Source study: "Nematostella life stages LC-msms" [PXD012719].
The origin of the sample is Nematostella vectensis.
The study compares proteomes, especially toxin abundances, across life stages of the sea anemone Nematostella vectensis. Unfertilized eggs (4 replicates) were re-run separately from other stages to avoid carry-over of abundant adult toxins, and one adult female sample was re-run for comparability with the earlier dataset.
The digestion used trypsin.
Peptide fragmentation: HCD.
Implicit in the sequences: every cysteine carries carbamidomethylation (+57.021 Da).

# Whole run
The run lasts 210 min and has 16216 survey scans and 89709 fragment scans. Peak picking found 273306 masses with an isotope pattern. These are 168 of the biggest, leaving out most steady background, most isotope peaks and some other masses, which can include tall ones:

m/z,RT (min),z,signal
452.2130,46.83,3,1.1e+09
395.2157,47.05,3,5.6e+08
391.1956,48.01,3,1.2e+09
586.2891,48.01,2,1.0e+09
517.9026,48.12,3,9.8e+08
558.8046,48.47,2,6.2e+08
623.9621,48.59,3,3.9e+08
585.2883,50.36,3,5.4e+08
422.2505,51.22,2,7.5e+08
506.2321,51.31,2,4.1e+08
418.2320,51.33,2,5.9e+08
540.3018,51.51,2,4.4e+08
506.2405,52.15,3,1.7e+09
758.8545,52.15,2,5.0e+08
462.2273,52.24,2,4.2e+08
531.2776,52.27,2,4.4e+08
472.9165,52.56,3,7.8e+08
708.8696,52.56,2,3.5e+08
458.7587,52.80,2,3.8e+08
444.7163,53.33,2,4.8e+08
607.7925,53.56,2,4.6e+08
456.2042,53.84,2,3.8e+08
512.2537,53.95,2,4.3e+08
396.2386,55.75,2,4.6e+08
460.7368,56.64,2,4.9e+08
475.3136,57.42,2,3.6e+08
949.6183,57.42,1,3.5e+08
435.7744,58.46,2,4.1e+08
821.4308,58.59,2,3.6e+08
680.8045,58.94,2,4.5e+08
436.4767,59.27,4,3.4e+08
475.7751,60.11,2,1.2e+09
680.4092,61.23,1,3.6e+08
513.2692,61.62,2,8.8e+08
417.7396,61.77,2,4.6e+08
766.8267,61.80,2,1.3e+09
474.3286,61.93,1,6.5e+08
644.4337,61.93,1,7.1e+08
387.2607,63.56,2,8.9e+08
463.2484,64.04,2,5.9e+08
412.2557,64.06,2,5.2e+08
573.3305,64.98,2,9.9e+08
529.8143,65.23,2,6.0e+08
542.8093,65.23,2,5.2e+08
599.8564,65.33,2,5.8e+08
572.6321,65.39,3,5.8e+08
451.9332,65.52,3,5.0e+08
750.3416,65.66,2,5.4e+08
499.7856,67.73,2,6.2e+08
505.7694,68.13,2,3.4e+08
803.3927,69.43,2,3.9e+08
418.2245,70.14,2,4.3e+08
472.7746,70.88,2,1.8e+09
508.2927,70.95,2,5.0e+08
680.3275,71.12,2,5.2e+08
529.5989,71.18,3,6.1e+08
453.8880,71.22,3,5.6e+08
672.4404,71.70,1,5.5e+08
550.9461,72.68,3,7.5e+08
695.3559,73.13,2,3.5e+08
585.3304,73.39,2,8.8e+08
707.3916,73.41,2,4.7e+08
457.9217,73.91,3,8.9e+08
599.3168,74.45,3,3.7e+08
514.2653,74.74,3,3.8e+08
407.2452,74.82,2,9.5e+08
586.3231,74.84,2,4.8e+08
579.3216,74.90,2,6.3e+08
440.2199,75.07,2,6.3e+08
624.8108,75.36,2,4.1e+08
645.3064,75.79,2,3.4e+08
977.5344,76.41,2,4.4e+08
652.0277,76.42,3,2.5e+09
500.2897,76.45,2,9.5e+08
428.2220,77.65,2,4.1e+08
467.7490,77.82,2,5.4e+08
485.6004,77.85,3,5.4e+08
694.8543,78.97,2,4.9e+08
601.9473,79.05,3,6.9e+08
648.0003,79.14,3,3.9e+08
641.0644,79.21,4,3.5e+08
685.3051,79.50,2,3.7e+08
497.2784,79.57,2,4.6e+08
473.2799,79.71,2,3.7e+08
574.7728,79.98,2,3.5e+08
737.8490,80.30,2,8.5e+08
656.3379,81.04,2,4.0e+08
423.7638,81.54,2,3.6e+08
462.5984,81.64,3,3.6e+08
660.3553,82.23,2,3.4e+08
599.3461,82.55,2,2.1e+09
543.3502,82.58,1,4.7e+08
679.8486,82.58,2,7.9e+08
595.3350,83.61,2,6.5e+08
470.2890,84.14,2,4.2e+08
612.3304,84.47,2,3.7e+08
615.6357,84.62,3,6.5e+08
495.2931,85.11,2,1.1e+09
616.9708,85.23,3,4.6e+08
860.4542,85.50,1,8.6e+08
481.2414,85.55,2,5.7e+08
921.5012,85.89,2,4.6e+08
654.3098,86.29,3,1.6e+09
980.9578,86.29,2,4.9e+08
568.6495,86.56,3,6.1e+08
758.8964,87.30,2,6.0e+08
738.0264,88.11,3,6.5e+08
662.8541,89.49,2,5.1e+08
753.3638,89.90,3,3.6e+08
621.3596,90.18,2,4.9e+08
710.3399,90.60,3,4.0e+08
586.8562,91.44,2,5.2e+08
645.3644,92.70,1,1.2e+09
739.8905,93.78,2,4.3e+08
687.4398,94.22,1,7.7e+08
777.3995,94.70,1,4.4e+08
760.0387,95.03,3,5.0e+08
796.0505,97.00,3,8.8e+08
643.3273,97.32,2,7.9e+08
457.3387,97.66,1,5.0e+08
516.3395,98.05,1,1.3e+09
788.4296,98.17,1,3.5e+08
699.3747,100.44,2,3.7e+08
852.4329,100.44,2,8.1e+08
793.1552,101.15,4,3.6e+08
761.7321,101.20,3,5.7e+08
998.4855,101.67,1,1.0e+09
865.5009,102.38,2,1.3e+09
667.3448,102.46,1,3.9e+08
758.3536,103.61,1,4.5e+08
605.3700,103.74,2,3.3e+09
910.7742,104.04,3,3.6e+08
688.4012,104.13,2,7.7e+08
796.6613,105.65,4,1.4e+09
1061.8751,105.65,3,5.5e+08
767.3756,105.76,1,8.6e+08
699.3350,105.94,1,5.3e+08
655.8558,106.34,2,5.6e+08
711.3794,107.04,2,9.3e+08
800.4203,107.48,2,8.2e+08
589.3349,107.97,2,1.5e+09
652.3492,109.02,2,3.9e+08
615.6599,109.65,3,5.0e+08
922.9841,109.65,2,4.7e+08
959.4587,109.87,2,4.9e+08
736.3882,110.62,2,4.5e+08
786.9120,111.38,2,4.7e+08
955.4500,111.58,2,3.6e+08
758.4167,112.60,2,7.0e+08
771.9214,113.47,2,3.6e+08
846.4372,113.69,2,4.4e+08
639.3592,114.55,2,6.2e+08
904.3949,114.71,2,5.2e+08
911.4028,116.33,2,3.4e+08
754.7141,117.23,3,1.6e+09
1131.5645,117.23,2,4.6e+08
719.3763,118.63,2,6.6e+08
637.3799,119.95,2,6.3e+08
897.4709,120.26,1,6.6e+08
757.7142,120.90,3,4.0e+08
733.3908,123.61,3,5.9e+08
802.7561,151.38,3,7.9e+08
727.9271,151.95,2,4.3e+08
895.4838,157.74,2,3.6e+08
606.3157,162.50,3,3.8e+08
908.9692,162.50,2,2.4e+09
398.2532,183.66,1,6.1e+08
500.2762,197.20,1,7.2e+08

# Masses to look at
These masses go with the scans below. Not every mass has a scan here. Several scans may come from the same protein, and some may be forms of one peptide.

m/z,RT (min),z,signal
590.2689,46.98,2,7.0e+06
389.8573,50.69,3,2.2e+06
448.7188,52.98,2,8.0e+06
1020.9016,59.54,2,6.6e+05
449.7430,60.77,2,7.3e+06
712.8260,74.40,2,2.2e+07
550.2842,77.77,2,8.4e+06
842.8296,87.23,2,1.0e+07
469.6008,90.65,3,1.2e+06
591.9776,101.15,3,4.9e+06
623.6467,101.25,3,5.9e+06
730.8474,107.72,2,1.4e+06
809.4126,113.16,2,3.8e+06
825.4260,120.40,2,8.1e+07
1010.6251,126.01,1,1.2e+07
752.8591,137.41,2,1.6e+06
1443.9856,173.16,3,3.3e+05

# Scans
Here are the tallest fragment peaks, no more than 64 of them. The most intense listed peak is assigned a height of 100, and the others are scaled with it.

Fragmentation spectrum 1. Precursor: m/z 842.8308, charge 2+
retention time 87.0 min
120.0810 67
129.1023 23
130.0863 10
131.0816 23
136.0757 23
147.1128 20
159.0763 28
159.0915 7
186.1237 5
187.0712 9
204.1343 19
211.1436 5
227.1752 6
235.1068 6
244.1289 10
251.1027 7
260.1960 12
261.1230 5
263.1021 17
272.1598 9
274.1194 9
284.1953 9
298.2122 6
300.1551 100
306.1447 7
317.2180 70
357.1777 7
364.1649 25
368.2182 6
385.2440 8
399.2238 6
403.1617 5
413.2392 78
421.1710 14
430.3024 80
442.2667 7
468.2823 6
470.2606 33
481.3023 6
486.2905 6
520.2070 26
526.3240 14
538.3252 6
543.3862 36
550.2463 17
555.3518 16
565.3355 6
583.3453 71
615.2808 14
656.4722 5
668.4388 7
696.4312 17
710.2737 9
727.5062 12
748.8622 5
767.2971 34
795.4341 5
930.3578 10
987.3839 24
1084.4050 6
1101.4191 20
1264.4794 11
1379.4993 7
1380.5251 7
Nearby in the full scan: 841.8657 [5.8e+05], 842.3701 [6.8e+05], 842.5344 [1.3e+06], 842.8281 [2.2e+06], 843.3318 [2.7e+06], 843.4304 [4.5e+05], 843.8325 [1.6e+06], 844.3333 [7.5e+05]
Top candidate: SAFDYNGYGCWCGK (99%)
From: Phospholipase A2-like central domain-containing protein (NEMVEDRAFT_v1g106450, A7S6H4)
Matched peaks:
| m/z | ion |
|---|---|
| 120.0810 | F immonium |
| 129.1023 | y1-H2O |
| 130.0863 | y1-NH3 |
| 131.0816 | a2 |
| 136.0757 | Y immonium |
| 147.1128 | y1 |
| 159.0763 | b2 |
| 159.0915 | W immonium |
| 186.1237 | y2-H2O |
| 204.1343 | y2 |
| 306.1447 | b3 |
| 364.1649 | y3 |
| 403.1617 | b4-H2O |
| 421.1710 | b4 |
| 550.2463 | y4 |
| 710.2737 | y5 |
| 767.2971 | y6 |
| 930.3578 | y7 |
| 987.3839 | y8 |
| 1084.4050 | y9-NH3 |
| 1101.4191 | y9 |
| 1264.4794 | y10 |

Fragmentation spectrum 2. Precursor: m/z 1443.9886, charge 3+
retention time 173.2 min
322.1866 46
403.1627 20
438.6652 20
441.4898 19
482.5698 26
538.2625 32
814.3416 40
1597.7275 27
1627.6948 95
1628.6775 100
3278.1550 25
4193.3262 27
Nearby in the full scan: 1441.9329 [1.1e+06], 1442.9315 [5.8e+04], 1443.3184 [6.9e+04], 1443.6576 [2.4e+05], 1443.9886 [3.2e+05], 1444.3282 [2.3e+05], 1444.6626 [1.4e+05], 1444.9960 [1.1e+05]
Top candidate: LLCSYNELAELGAYIVQAELGDYDPEDQEDNYVSEFR isolated at M+2 (55%)
From: FERM domain-containing protein (NEMVEDRAFT_v1g126053, A7SPH7), if the peptide is right
Matched peaks:
| m/z | ion |
|---|---|
| 322.1866 | y2 |
| 538.2625 | y4 |
| 814.3416 | y13^2 |
| 1597.7275 | b14 |
| 1627.6948 | y13 |

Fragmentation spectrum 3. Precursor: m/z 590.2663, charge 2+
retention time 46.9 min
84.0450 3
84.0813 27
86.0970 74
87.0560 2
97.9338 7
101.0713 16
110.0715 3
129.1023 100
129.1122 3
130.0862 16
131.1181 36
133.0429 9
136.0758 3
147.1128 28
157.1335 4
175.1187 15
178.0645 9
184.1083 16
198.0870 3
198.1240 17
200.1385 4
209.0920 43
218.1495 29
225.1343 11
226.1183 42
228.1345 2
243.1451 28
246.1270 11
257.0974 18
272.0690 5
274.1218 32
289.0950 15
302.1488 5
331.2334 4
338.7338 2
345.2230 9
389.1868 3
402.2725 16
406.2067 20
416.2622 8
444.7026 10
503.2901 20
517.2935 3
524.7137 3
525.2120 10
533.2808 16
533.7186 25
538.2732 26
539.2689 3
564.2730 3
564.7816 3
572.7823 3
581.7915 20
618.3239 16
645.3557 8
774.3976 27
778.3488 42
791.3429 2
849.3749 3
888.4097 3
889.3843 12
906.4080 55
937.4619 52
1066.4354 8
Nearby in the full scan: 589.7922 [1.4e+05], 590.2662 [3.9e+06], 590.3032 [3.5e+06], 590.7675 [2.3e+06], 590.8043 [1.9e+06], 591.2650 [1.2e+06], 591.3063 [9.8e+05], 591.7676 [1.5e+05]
Top candidate: ICQCDSAAVR (99%)
From: Phospholipase A2-like central domain-containing protein (NEMVEDRAFT_v1g106450, A7S6H4)
Matched peaks:
| m/z | ion |
|---|---|
| 84.0450 | Q-NH3 immonium |
| 86.0970 | L/I immonium |
| 101.0713 | Q immonium |
| 129.1122 | R immonium |
| 133.0429 | C(cam) immonium |
| 175.1187 | y1 |
| 243.1451 | y5-H2O^2 |
| 246.1270 | a2 |
| 274.1218 | b2 |
| 345.2230 | y3 |
| 416.2622 | y4 |
| 444.7026 | y8-H2O^2 |
| 503.2901 | y5 |
| 524.7137 | y9-H2O^2 |
| 525.2120 | y9-NH3^2 |
| 533.7186 | y9^2 |
| 618.3239 | y6 |
| 778.3488 | y7 |
| 889.3843 | y8-NH3 |
| 906.4080 | y8 |
| 1066.4354 | y9 |

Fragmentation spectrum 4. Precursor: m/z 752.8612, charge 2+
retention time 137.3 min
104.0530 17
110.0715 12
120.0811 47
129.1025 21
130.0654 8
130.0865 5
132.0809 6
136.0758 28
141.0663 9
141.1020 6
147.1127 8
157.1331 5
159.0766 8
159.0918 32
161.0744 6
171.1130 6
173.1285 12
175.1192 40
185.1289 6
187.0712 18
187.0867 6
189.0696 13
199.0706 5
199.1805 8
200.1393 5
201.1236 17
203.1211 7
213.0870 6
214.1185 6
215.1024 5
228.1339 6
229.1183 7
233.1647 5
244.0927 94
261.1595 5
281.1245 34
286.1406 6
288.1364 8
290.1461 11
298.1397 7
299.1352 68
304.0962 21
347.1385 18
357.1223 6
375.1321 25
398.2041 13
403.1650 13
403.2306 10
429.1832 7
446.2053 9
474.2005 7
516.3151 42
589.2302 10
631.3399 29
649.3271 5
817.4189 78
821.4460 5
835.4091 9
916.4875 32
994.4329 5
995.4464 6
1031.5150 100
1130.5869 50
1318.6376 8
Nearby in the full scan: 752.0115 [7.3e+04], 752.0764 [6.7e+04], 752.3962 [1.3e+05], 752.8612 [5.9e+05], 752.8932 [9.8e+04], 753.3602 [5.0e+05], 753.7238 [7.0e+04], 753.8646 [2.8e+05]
Top candidate: ADGMVDVWDLLDR (99%)
From: WD repeat-containing protein 63 (NEMVEDRAFT_v1g221510, A7T2S2)
Matched peaks:
| m/z | ion |
|---|---|
| 104.0530 | M immonium |
| 159.0766 | a2 |
| 159.0918 | W immonium |
| 161.0744 | int(GM-CO) |
| 175.1192 | y1 |
| 187.0712 | b2 |
| 189.0696 | int(GM) |
| 201.1236 | int(DL-CO) |
| 215.1024 | int(VD) |
| 229.1183 | int(DL) |
| 244.0927 | b3 |
| 288.1364 | int(GMV) |
| 290.1461 | y2 |
| 304.0962 | int(DGM) |
| 347.1385 | a4 |
| 357.1223 | b4-H2O |
| 375.1321 | b4 |
| 403.1650 | int(DGMV) |
| 403.2306 | y3 |
| 446.2053 | a5 |
| 474.2005 | b5 |
| 516.3151 | y4 |
| 589.2302 | b6 |
| 631.3399 | y5 |
| 817.4189 | y6 |
| 916.4875 | y7 |
| 1031.5150 | y8 |
| 1130.5869 | y9 |
| 1318.6376 | y11 |

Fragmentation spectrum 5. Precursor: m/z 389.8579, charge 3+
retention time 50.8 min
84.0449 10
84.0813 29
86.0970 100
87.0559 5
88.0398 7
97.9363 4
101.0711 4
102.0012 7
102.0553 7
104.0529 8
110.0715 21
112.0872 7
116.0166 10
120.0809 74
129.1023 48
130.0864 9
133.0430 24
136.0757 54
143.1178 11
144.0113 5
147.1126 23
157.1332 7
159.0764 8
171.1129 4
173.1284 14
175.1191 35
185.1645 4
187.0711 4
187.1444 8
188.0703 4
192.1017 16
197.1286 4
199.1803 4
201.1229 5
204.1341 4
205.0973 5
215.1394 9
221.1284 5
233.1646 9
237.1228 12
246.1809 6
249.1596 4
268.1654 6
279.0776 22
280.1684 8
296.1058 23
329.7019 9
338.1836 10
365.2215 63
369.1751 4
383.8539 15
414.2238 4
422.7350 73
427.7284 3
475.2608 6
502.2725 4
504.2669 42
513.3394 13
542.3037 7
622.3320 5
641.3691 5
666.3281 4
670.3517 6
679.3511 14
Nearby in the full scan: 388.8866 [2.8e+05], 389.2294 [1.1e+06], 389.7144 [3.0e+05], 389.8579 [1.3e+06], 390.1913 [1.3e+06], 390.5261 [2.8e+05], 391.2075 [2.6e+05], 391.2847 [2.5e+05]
Top candidate: CYDAVIRDR (99%)
From: Phospholipase A2-like central domain-containing protein (NEMVEDRAFT_v1g106450, A7S6H4)
Matched peaks:
| m/z | ion |
|---|---|
| 86.0970 | L/I immonium |
| 88.0398 | D immonium |
| 112.0872 | R-NH3 immonium |
| 133.0430 | a1 |
| 136.0757 | Y immonium |
| 143.1178 | int(AV-CO) |
| 159.0764 | int(DA-CO) |
| 171.1129 | int(AV) |
| 175.1191 | y1 |
| 187.0711 | int(DA) |
| 280.1684 | y4^2 |
| 296.1058 | a2 |
| 329.7019 | y5^2 |
| 365.2215 | y6^2 |
| 383.8539 | precursor-H2O^3 |
| 414.2238 | y7-NH3^2 |
| 422.7350 | y7^2 |
| 504.2669 | y8^2 |
| 542.3037 | y4-NH3 |
| 641.3691 | y5-NH3 |

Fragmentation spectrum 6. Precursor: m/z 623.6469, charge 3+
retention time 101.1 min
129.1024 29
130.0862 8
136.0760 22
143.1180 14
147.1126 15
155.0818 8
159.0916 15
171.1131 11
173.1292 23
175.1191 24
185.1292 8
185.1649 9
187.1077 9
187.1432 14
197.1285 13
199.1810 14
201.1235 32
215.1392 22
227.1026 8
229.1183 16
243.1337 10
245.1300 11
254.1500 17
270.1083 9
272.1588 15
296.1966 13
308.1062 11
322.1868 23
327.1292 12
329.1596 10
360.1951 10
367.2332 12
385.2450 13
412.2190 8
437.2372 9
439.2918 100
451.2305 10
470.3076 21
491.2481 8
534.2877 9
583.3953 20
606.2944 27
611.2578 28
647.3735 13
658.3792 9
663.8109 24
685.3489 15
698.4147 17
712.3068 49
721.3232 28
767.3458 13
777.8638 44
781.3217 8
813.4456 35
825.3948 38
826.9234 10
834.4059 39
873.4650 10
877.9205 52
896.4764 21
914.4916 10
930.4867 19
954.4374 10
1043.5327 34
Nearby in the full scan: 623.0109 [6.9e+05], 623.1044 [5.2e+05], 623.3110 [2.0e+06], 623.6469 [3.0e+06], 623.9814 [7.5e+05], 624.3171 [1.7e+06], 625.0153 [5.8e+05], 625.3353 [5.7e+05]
Top candidate: ISLLDDTELTCEFRR isolated at M+1 (99%)
From: FERM domain-containing protein (NEMVEDRAFT_v1g126053, A7SPH7)
Matched peaks:
| m/z | ion |
|---|---|
| 173.1292 | a2 |
| 175.1191 | y1 |
| 201.1235 | b2 |
| 296.1966 | b3-H2O |
| 491.2481 | y7^2 |
| 606.2944 | y9^2 |
| 663.8109 | y10^2 |
| 721.3232 | y11^2 |
| 777.8638 | y12^2 |
| 825.3948 | y13-H2O^2 |
| 834.4059 | y13^2 |
| 877.9205 | y14^2 |

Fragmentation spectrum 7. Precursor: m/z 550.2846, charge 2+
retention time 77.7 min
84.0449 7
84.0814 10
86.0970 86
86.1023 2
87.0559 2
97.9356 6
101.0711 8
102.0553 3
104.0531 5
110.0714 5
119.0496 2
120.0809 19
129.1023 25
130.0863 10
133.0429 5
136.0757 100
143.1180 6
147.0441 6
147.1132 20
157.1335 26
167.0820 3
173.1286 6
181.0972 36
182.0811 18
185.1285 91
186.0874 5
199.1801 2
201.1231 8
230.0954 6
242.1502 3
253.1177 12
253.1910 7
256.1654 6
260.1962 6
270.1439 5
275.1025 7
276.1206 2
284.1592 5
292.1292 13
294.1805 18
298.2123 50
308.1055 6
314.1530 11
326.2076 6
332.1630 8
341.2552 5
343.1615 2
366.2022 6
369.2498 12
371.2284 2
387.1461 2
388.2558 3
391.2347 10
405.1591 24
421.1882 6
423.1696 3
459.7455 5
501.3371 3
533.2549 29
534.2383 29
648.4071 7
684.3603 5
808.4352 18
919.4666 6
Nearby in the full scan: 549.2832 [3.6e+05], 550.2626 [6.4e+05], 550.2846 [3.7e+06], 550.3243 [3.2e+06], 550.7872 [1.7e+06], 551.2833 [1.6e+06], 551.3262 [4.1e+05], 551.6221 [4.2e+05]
Top candidate: YQCFLQIK (99%)
From: FERM domain-containing protein (NEMVEDRAFT_v1g126053, A7SPH7)
Matched peaks:
| m/z | ion |
|---|---|
| 84.0449 | Q-NH3 immonium |
| 84.0814 | K-NH3 immonium |
| 86.0970 | L/I immonium |
| 101.0711 | Q immonium |
| 120.0809 | F immonium |
| 129.1023 | y1-H2O |
| 130.0863 | y1-NH3 |
| 133.0429 | C(cam) immonium |
| 136.0757 | Y immonium |
| 147.1132 | y1 |
| 260.1962 | y2 |
| 275.1025 | b2-NH3 |
| 292.1292 | b2 |
| 371.2284 | y3-NH3 |
| 388.2558 | y3 |
| 421.1882 | int(CFL) |
| 501.3371 | y4 |
| 648.4071 | y5 |
| 808.4352 | y6 |
| 919.4666 | y7-NH3 |

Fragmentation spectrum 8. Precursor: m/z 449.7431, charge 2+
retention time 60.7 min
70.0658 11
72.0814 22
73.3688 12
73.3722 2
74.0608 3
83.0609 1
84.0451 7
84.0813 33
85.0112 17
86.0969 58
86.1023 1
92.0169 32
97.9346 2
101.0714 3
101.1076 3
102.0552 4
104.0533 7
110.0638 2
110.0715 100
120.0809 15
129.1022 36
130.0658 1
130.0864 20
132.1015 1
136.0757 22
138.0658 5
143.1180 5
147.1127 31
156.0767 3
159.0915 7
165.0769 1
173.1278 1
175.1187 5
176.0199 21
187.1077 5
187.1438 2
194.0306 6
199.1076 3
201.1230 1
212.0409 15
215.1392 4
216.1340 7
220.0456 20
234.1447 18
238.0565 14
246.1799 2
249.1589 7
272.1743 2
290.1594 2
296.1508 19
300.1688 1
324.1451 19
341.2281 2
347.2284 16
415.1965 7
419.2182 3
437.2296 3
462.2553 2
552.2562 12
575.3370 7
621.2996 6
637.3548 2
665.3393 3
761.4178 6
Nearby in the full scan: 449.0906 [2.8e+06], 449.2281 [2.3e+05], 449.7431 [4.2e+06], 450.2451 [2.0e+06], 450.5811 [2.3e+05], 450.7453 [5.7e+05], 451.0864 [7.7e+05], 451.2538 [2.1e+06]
Top candidate: HWLDLSK (99%)
From: FERM domain-containing protein (NEMVEDRAFT_v1g126053, A7SPH7)
Matched peaks:
| m/z | ion |
|---|---|
| 84.0813 | K-NH3 immonium |
| 86.0969 | L/I immonium |
| 101.1076 | K immonium |
| 110.0715 | H immonium |
| 129.1022 | y1-H2O |
| 130.0864 | y1-NH3 |
| 147.1127 | y1 |
| 159.0915 | W immonium |
| 173.1278 | int(LS-CO) |
| 201.1230 | int(LS) |
| 216.1340 | y2-H2O |
| 234.1447 | y2 |
| 272.1743 | int(WL-CO) |
| 296.1508 | a2 |
| 300.1688 | int(WL) |
| 324.1451 | b2 |
| 347.2284 | y3 |
| 415.1965 | int(WLD) |
| 419.2182 | b3-H2O |
| 437.2296 | b3 |
| 462.2553 | y4 |
| 552.2562 | b4 |
| 575.3370 | y5 |
| 665.3393 | b5 |
| 761.4178 | y6 |

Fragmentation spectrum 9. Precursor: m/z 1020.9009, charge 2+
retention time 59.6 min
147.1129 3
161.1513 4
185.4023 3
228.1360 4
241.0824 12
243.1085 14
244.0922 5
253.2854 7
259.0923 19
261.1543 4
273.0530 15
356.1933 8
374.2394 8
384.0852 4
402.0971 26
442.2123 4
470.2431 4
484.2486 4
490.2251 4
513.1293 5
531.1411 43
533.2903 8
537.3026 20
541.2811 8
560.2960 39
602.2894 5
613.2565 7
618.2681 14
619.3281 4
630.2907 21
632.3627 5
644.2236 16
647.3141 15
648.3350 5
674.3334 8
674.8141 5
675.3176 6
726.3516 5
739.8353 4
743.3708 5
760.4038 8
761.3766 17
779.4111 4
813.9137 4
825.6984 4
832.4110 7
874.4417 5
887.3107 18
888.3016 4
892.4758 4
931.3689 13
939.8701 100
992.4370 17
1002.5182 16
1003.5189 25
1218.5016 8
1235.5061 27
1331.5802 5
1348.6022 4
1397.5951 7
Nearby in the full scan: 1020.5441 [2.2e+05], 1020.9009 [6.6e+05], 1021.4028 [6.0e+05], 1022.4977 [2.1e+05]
Top candidate: unidentified

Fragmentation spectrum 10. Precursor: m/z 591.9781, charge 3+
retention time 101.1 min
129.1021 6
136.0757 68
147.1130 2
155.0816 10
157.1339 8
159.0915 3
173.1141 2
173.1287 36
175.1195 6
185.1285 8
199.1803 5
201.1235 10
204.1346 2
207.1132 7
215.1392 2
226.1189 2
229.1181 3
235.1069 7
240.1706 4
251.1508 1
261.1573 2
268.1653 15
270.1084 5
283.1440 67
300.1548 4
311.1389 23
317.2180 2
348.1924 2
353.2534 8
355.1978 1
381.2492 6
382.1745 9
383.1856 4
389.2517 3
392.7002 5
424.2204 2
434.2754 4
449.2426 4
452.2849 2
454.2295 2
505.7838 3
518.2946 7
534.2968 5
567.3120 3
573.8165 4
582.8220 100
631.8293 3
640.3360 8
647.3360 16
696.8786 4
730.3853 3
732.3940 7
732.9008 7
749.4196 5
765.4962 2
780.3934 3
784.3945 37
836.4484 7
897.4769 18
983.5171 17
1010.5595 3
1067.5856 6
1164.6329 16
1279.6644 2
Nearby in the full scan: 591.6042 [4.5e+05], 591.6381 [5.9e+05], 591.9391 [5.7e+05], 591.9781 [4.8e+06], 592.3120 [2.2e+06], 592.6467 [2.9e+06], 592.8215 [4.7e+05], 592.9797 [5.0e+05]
Top candidate: FYALDPGLIHEEITR (99%)
From: FERM domain-containing protein (NEMVEDRAFT_v1g126053, A7SPH7)
Matched peaks:
| m/z | ion |
|---|---|
| 136.0757 | Y immonium |
| 155.0816 | int(PG) |
| 157.1339 | int(AL-CO) |
| 175.1195 | y1 |
| 185.1285 | int(AL) |
| 201.1235 | int(LD-CO) |
| 207.1132 | int(YA-CO) |
| 215.1392 | int(IT) |
| 229.1181 | int(LD) |
| 235.1069 | int(YA) |
| 251.1508 | int(IH) |
| 268.1653 | int(PGL) |
| 270.1084 | int(DPG) |
| 283.1440 | a2 |
| 300.1548 | int(ALD) |
| 311.1389 | b2 |
| 348.1924 | int(YAL) |
| 381.2492 | int(PGLI) |
| 382.1745 | b3 |
| 389.2517 | y3 |
| 392.7002 | y6^2 |
| 449.2426 | y7^2 |
| 505.7838 | y8^2 |
| 518.2946 | y4 |
| 534.2968 | y9^2 |
| 573.8165 | y10-H2O^2 |
| 582.8220 | y10^2 |
| 631.8293 | y11-NH3^2 |
| 640.3360 | y11^2 |
| 647.3360 | y5 |
| 696.8786 | y12^2 |
| 732.3940 | y13^2 |
| 732.9008 | y13^2 M+1 |
| 784.3945 | y6 |
| 897.4769 | y7 |
| 1010.5595 | y8 |
| 1067.5856 | y9 |
| 1164.6329 | y10 |
| 1279.6644 | y11 |

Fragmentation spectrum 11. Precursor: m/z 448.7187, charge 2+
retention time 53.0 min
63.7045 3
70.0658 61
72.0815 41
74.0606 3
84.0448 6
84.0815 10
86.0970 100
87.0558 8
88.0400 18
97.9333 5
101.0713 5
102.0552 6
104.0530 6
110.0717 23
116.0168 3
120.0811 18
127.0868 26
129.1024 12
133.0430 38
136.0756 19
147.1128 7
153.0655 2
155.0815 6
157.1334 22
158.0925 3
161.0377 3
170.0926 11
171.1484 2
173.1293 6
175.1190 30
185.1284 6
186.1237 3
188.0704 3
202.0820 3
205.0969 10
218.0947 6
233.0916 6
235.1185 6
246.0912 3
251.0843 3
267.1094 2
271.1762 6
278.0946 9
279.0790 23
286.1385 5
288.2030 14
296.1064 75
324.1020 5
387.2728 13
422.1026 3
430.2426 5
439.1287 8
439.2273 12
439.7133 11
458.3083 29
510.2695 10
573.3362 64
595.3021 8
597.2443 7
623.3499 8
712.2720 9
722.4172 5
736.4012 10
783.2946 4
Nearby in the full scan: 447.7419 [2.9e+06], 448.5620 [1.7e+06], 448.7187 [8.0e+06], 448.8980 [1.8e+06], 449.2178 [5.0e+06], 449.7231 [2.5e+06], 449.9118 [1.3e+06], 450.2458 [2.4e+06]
Top candidate: CYDAVIR (99%)
From: Phospholipase A2-like central domain-containing protein (NEMVEDRAFT_v1g106450, A7S6H4)
Matched peaks:
| m/z | ion |
|---|---|
| 72.0815 | V immonium |
| 86.0970 | L/I immonium |
| 88.0400 | D immonium |
| 133.0430 | a1 |
| 136.0756 | Y immonium |
| 158.0925 | y1-NH3 |
| 175.1190 | y1 |
| 271.1762 | y2-NH3 |
| 286.1385 | int(DAV) |
| 288.2030 | y2 |
| 296.1064 | a2 |
| 324.1020 | b2 |
| 387.2728 | y3 |
| 439.1287 | b3 |
| 439.7133 | precursor-H2O^2 |
| 458.3083 | y4 |
| 573.3362 | y5 |
| 736.4012 | y6 |

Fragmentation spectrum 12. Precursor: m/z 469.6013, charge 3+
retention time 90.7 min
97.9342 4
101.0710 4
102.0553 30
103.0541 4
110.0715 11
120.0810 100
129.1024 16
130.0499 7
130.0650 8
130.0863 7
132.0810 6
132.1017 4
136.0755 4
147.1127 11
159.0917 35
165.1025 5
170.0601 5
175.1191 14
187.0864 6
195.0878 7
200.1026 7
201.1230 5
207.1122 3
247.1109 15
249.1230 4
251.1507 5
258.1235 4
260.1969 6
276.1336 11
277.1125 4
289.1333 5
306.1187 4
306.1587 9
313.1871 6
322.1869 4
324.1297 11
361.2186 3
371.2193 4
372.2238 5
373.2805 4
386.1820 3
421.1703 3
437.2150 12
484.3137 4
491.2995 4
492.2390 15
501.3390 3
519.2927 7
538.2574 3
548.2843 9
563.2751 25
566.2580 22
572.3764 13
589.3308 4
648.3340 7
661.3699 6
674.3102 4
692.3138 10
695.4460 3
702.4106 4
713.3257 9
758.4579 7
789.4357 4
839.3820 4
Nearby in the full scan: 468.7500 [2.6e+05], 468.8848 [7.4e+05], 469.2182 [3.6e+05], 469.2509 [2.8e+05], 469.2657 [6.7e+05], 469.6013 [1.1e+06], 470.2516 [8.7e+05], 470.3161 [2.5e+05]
Top candidate: KVSGFEWAQIIK isolated at M+1 (99%)
From: FERM domain-containing protein (NEMVEDRAFT_v1g126053, A7SPH7)
Matched peaks:
| m/z | ion |
|---|---|
| 101.0710 | Q immonium |
| 102.0553 | E immonium |
| 120.0810 | F immonium |
| 129.1024 | y1-H2O |
| 130.0863 | y1-NH3 |
| 147.1127 | y1 |
| 159.0917 | W immonium |
| 260.1969 | y2 |
| 313.1871 | int(AQI) |
| 371.2193 | y6-NH3^2 |
| 372.2238 | b4 |
| 373.2805 | y3 |
| 386.1820 | int(WAQ) |
| 421.1703 | int(SGFE) |
| 484.3137 | y4-NH3 |
| 491.2995 | a5 |
| 501.3390 | y4 |
| 519.2927 | b5 |
| 572.3764 | y5 |
| 648.3340 | b6 |
| 758.4579 | y6 |

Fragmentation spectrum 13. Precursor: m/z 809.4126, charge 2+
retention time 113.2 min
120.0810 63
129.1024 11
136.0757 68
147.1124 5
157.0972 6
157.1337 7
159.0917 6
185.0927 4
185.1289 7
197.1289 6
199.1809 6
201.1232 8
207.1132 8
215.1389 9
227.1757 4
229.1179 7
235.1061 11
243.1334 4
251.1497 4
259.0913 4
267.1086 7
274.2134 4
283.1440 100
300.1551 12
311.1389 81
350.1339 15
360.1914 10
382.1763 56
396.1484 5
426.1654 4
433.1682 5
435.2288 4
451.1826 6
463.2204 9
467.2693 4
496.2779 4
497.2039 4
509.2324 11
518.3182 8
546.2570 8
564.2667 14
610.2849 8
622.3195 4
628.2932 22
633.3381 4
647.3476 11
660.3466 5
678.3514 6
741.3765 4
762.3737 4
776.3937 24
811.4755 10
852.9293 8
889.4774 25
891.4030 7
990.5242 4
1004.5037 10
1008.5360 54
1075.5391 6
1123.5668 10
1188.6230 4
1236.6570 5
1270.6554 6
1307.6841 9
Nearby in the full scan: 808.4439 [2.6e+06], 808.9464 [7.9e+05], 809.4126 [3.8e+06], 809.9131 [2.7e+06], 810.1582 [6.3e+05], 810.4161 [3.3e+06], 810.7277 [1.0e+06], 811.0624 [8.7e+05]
Compared with scan 10, the neutral mass is about 156.10 Da lighter. Shared peaks include that scan's b2 and b3. Moved by the same mass: scan 10's y6 to 628.2932 (y5 here), y7 to 741.3765 (y6 here), y10 to 1008.5360 (y9 here), y11 to 1123.5668 (y10 here).
Top candidate: FYALDPGLIHEEIT (85%)
From: FERM domain-containing protein (NEMVEDRAFT_v1g126053, A7SPH7)
Matched peaks:
| m/z | ion |
|---|---|
| 120.0810 | F immonium |
| 136.0757 | Y immonium |
| 157.1337 | int(AL-CO) |
| 185.1289 | int(AL) |
| 199.1809 | int(LI-CO) |
| 201.1232 | int(LD-CO) |
| 207.1132 | int(YA-CO) |
| 215.1389 | y2-H2O |
| 227.1757 | int(LI) |
| 229.1179 | int(LD) |
| 235.1061 | int(YA) |
| 243.1334 | int(EI) |
| 251.1497 | int(IH) |
| 259.0913 | int(EE) |
| 267.1086 | int(HE) |
| 283.1440 | a2 |
| 300.1551 | int(ALD) |
| 311.1389 | b2 |
| 382.1763 | b3 |
| 396.1484 | int(HEE) |
| 463.2204 | int(YALD) |
| 509.2324 | int(IHEE) |
| 610.2849 | b5 |
| 628.2932 | y5 |
| 647.3476 | int(PGLIHE) |
| 741.3765 | y6 |
| 990.5242 | b9 |
| 1008.5360 | y9 |
| 1123.5668 | y10 |
| 1236.6570 | y11 |
| 1307.6841 | y12 |

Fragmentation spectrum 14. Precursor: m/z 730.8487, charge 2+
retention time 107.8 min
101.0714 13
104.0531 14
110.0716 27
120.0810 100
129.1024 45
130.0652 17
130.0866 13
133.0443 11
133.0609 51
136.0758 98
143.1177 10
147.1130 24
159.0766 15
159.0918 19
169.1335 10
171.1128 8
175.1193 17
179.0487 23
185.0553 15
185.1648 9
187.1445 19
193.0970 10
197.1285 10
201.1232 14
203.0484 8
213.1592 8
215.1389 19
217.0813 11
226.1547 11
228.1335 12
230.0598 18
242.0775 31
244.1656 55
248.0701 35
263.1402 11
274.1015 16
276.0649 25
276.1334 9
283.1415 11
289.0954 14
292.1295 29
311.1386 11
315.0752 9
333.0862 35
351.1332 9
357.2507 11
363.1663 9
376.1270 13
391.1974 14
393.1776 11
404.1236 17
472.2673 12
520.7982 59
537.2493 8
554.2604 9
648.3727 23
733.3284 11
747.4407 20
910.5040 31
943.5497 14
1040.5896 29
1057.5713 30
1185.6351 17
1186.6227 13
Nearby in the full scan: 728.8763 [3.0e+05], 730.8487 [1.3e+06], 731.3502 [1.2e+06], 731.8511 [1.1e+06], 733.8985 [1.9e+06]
Top candidate: not identified

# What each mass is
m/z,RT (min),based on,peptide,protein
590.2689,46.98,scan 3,ICQCDSAAVR,Phospholipase A2-like central domain-containing protein (A7S6H4)
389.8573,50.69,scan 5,CYDAVIRDR,Phospholipase A2-like central domain-containing protein (A7S6H4)
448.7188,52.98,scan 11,CYDAVIR,Phospholipase A2-like central domain-containing protein (A7S6H4)
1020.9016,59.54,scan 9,unknown,-
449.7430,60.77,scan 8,HWLDLSK,FERM domain-containing protein (A7SPH7)
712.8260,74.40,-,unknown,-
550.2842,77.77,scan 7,YQCFLQIK,FERM domain-containing protein (A7SPH7)
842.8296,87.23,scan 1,SAFDYNGYGCWCGK,Phospholipase A2-like central domain-containing protein (A7S6H4)
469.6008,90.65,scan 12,KVSGFEWAQIIK isolated at M+1,FERM domain-containing protein (A7SPH7)
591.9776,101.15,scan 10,FYALDPGLIHEEITR,FERM domain-containing protein (A7SPH7)
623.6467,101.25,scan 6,ISLLDDTELTCEFRR isolated at M+1,FERM domain-containing protein (A7SPH7)
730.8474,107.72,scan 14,unknown,-
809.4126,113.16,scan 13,FYALDPGLIHEEIT,FERM domain-containing protein (A7SPH7)
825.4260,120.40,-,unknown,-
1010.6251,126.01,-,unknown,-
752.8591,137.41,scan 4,ADGMVDVWDLLDR,WD repeat-containing protein 63 (A7T2S2)
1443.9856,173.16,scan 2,LLCSYNELAELGAYIVQAELGDYDPEDQEDNYVSEFR isolated at M+2 (uncertain),"FERM domain-containing protein (A7SPH7), if the peptide is right"

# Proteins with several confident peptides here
- Scans 1, 3, 5 and 11: 4 peptides of Phospholipase A2-like central domain-containing protein (NEMVEDRAFT_v1g106450, A7S6H4). These scans cover residues 20-33, 53-61 and 93-102 of its 129 residues.
- Scans 6, 7, 8, 10, 12 and 13: 6 peptides of FERM domain-containing protein (NEMVEDRAFT_v1g126053, A7SPH7). These scans cover residues 18-32, 67-73, 94-116 and 234-245 of its 291 residues. Scan 2 may belong here too.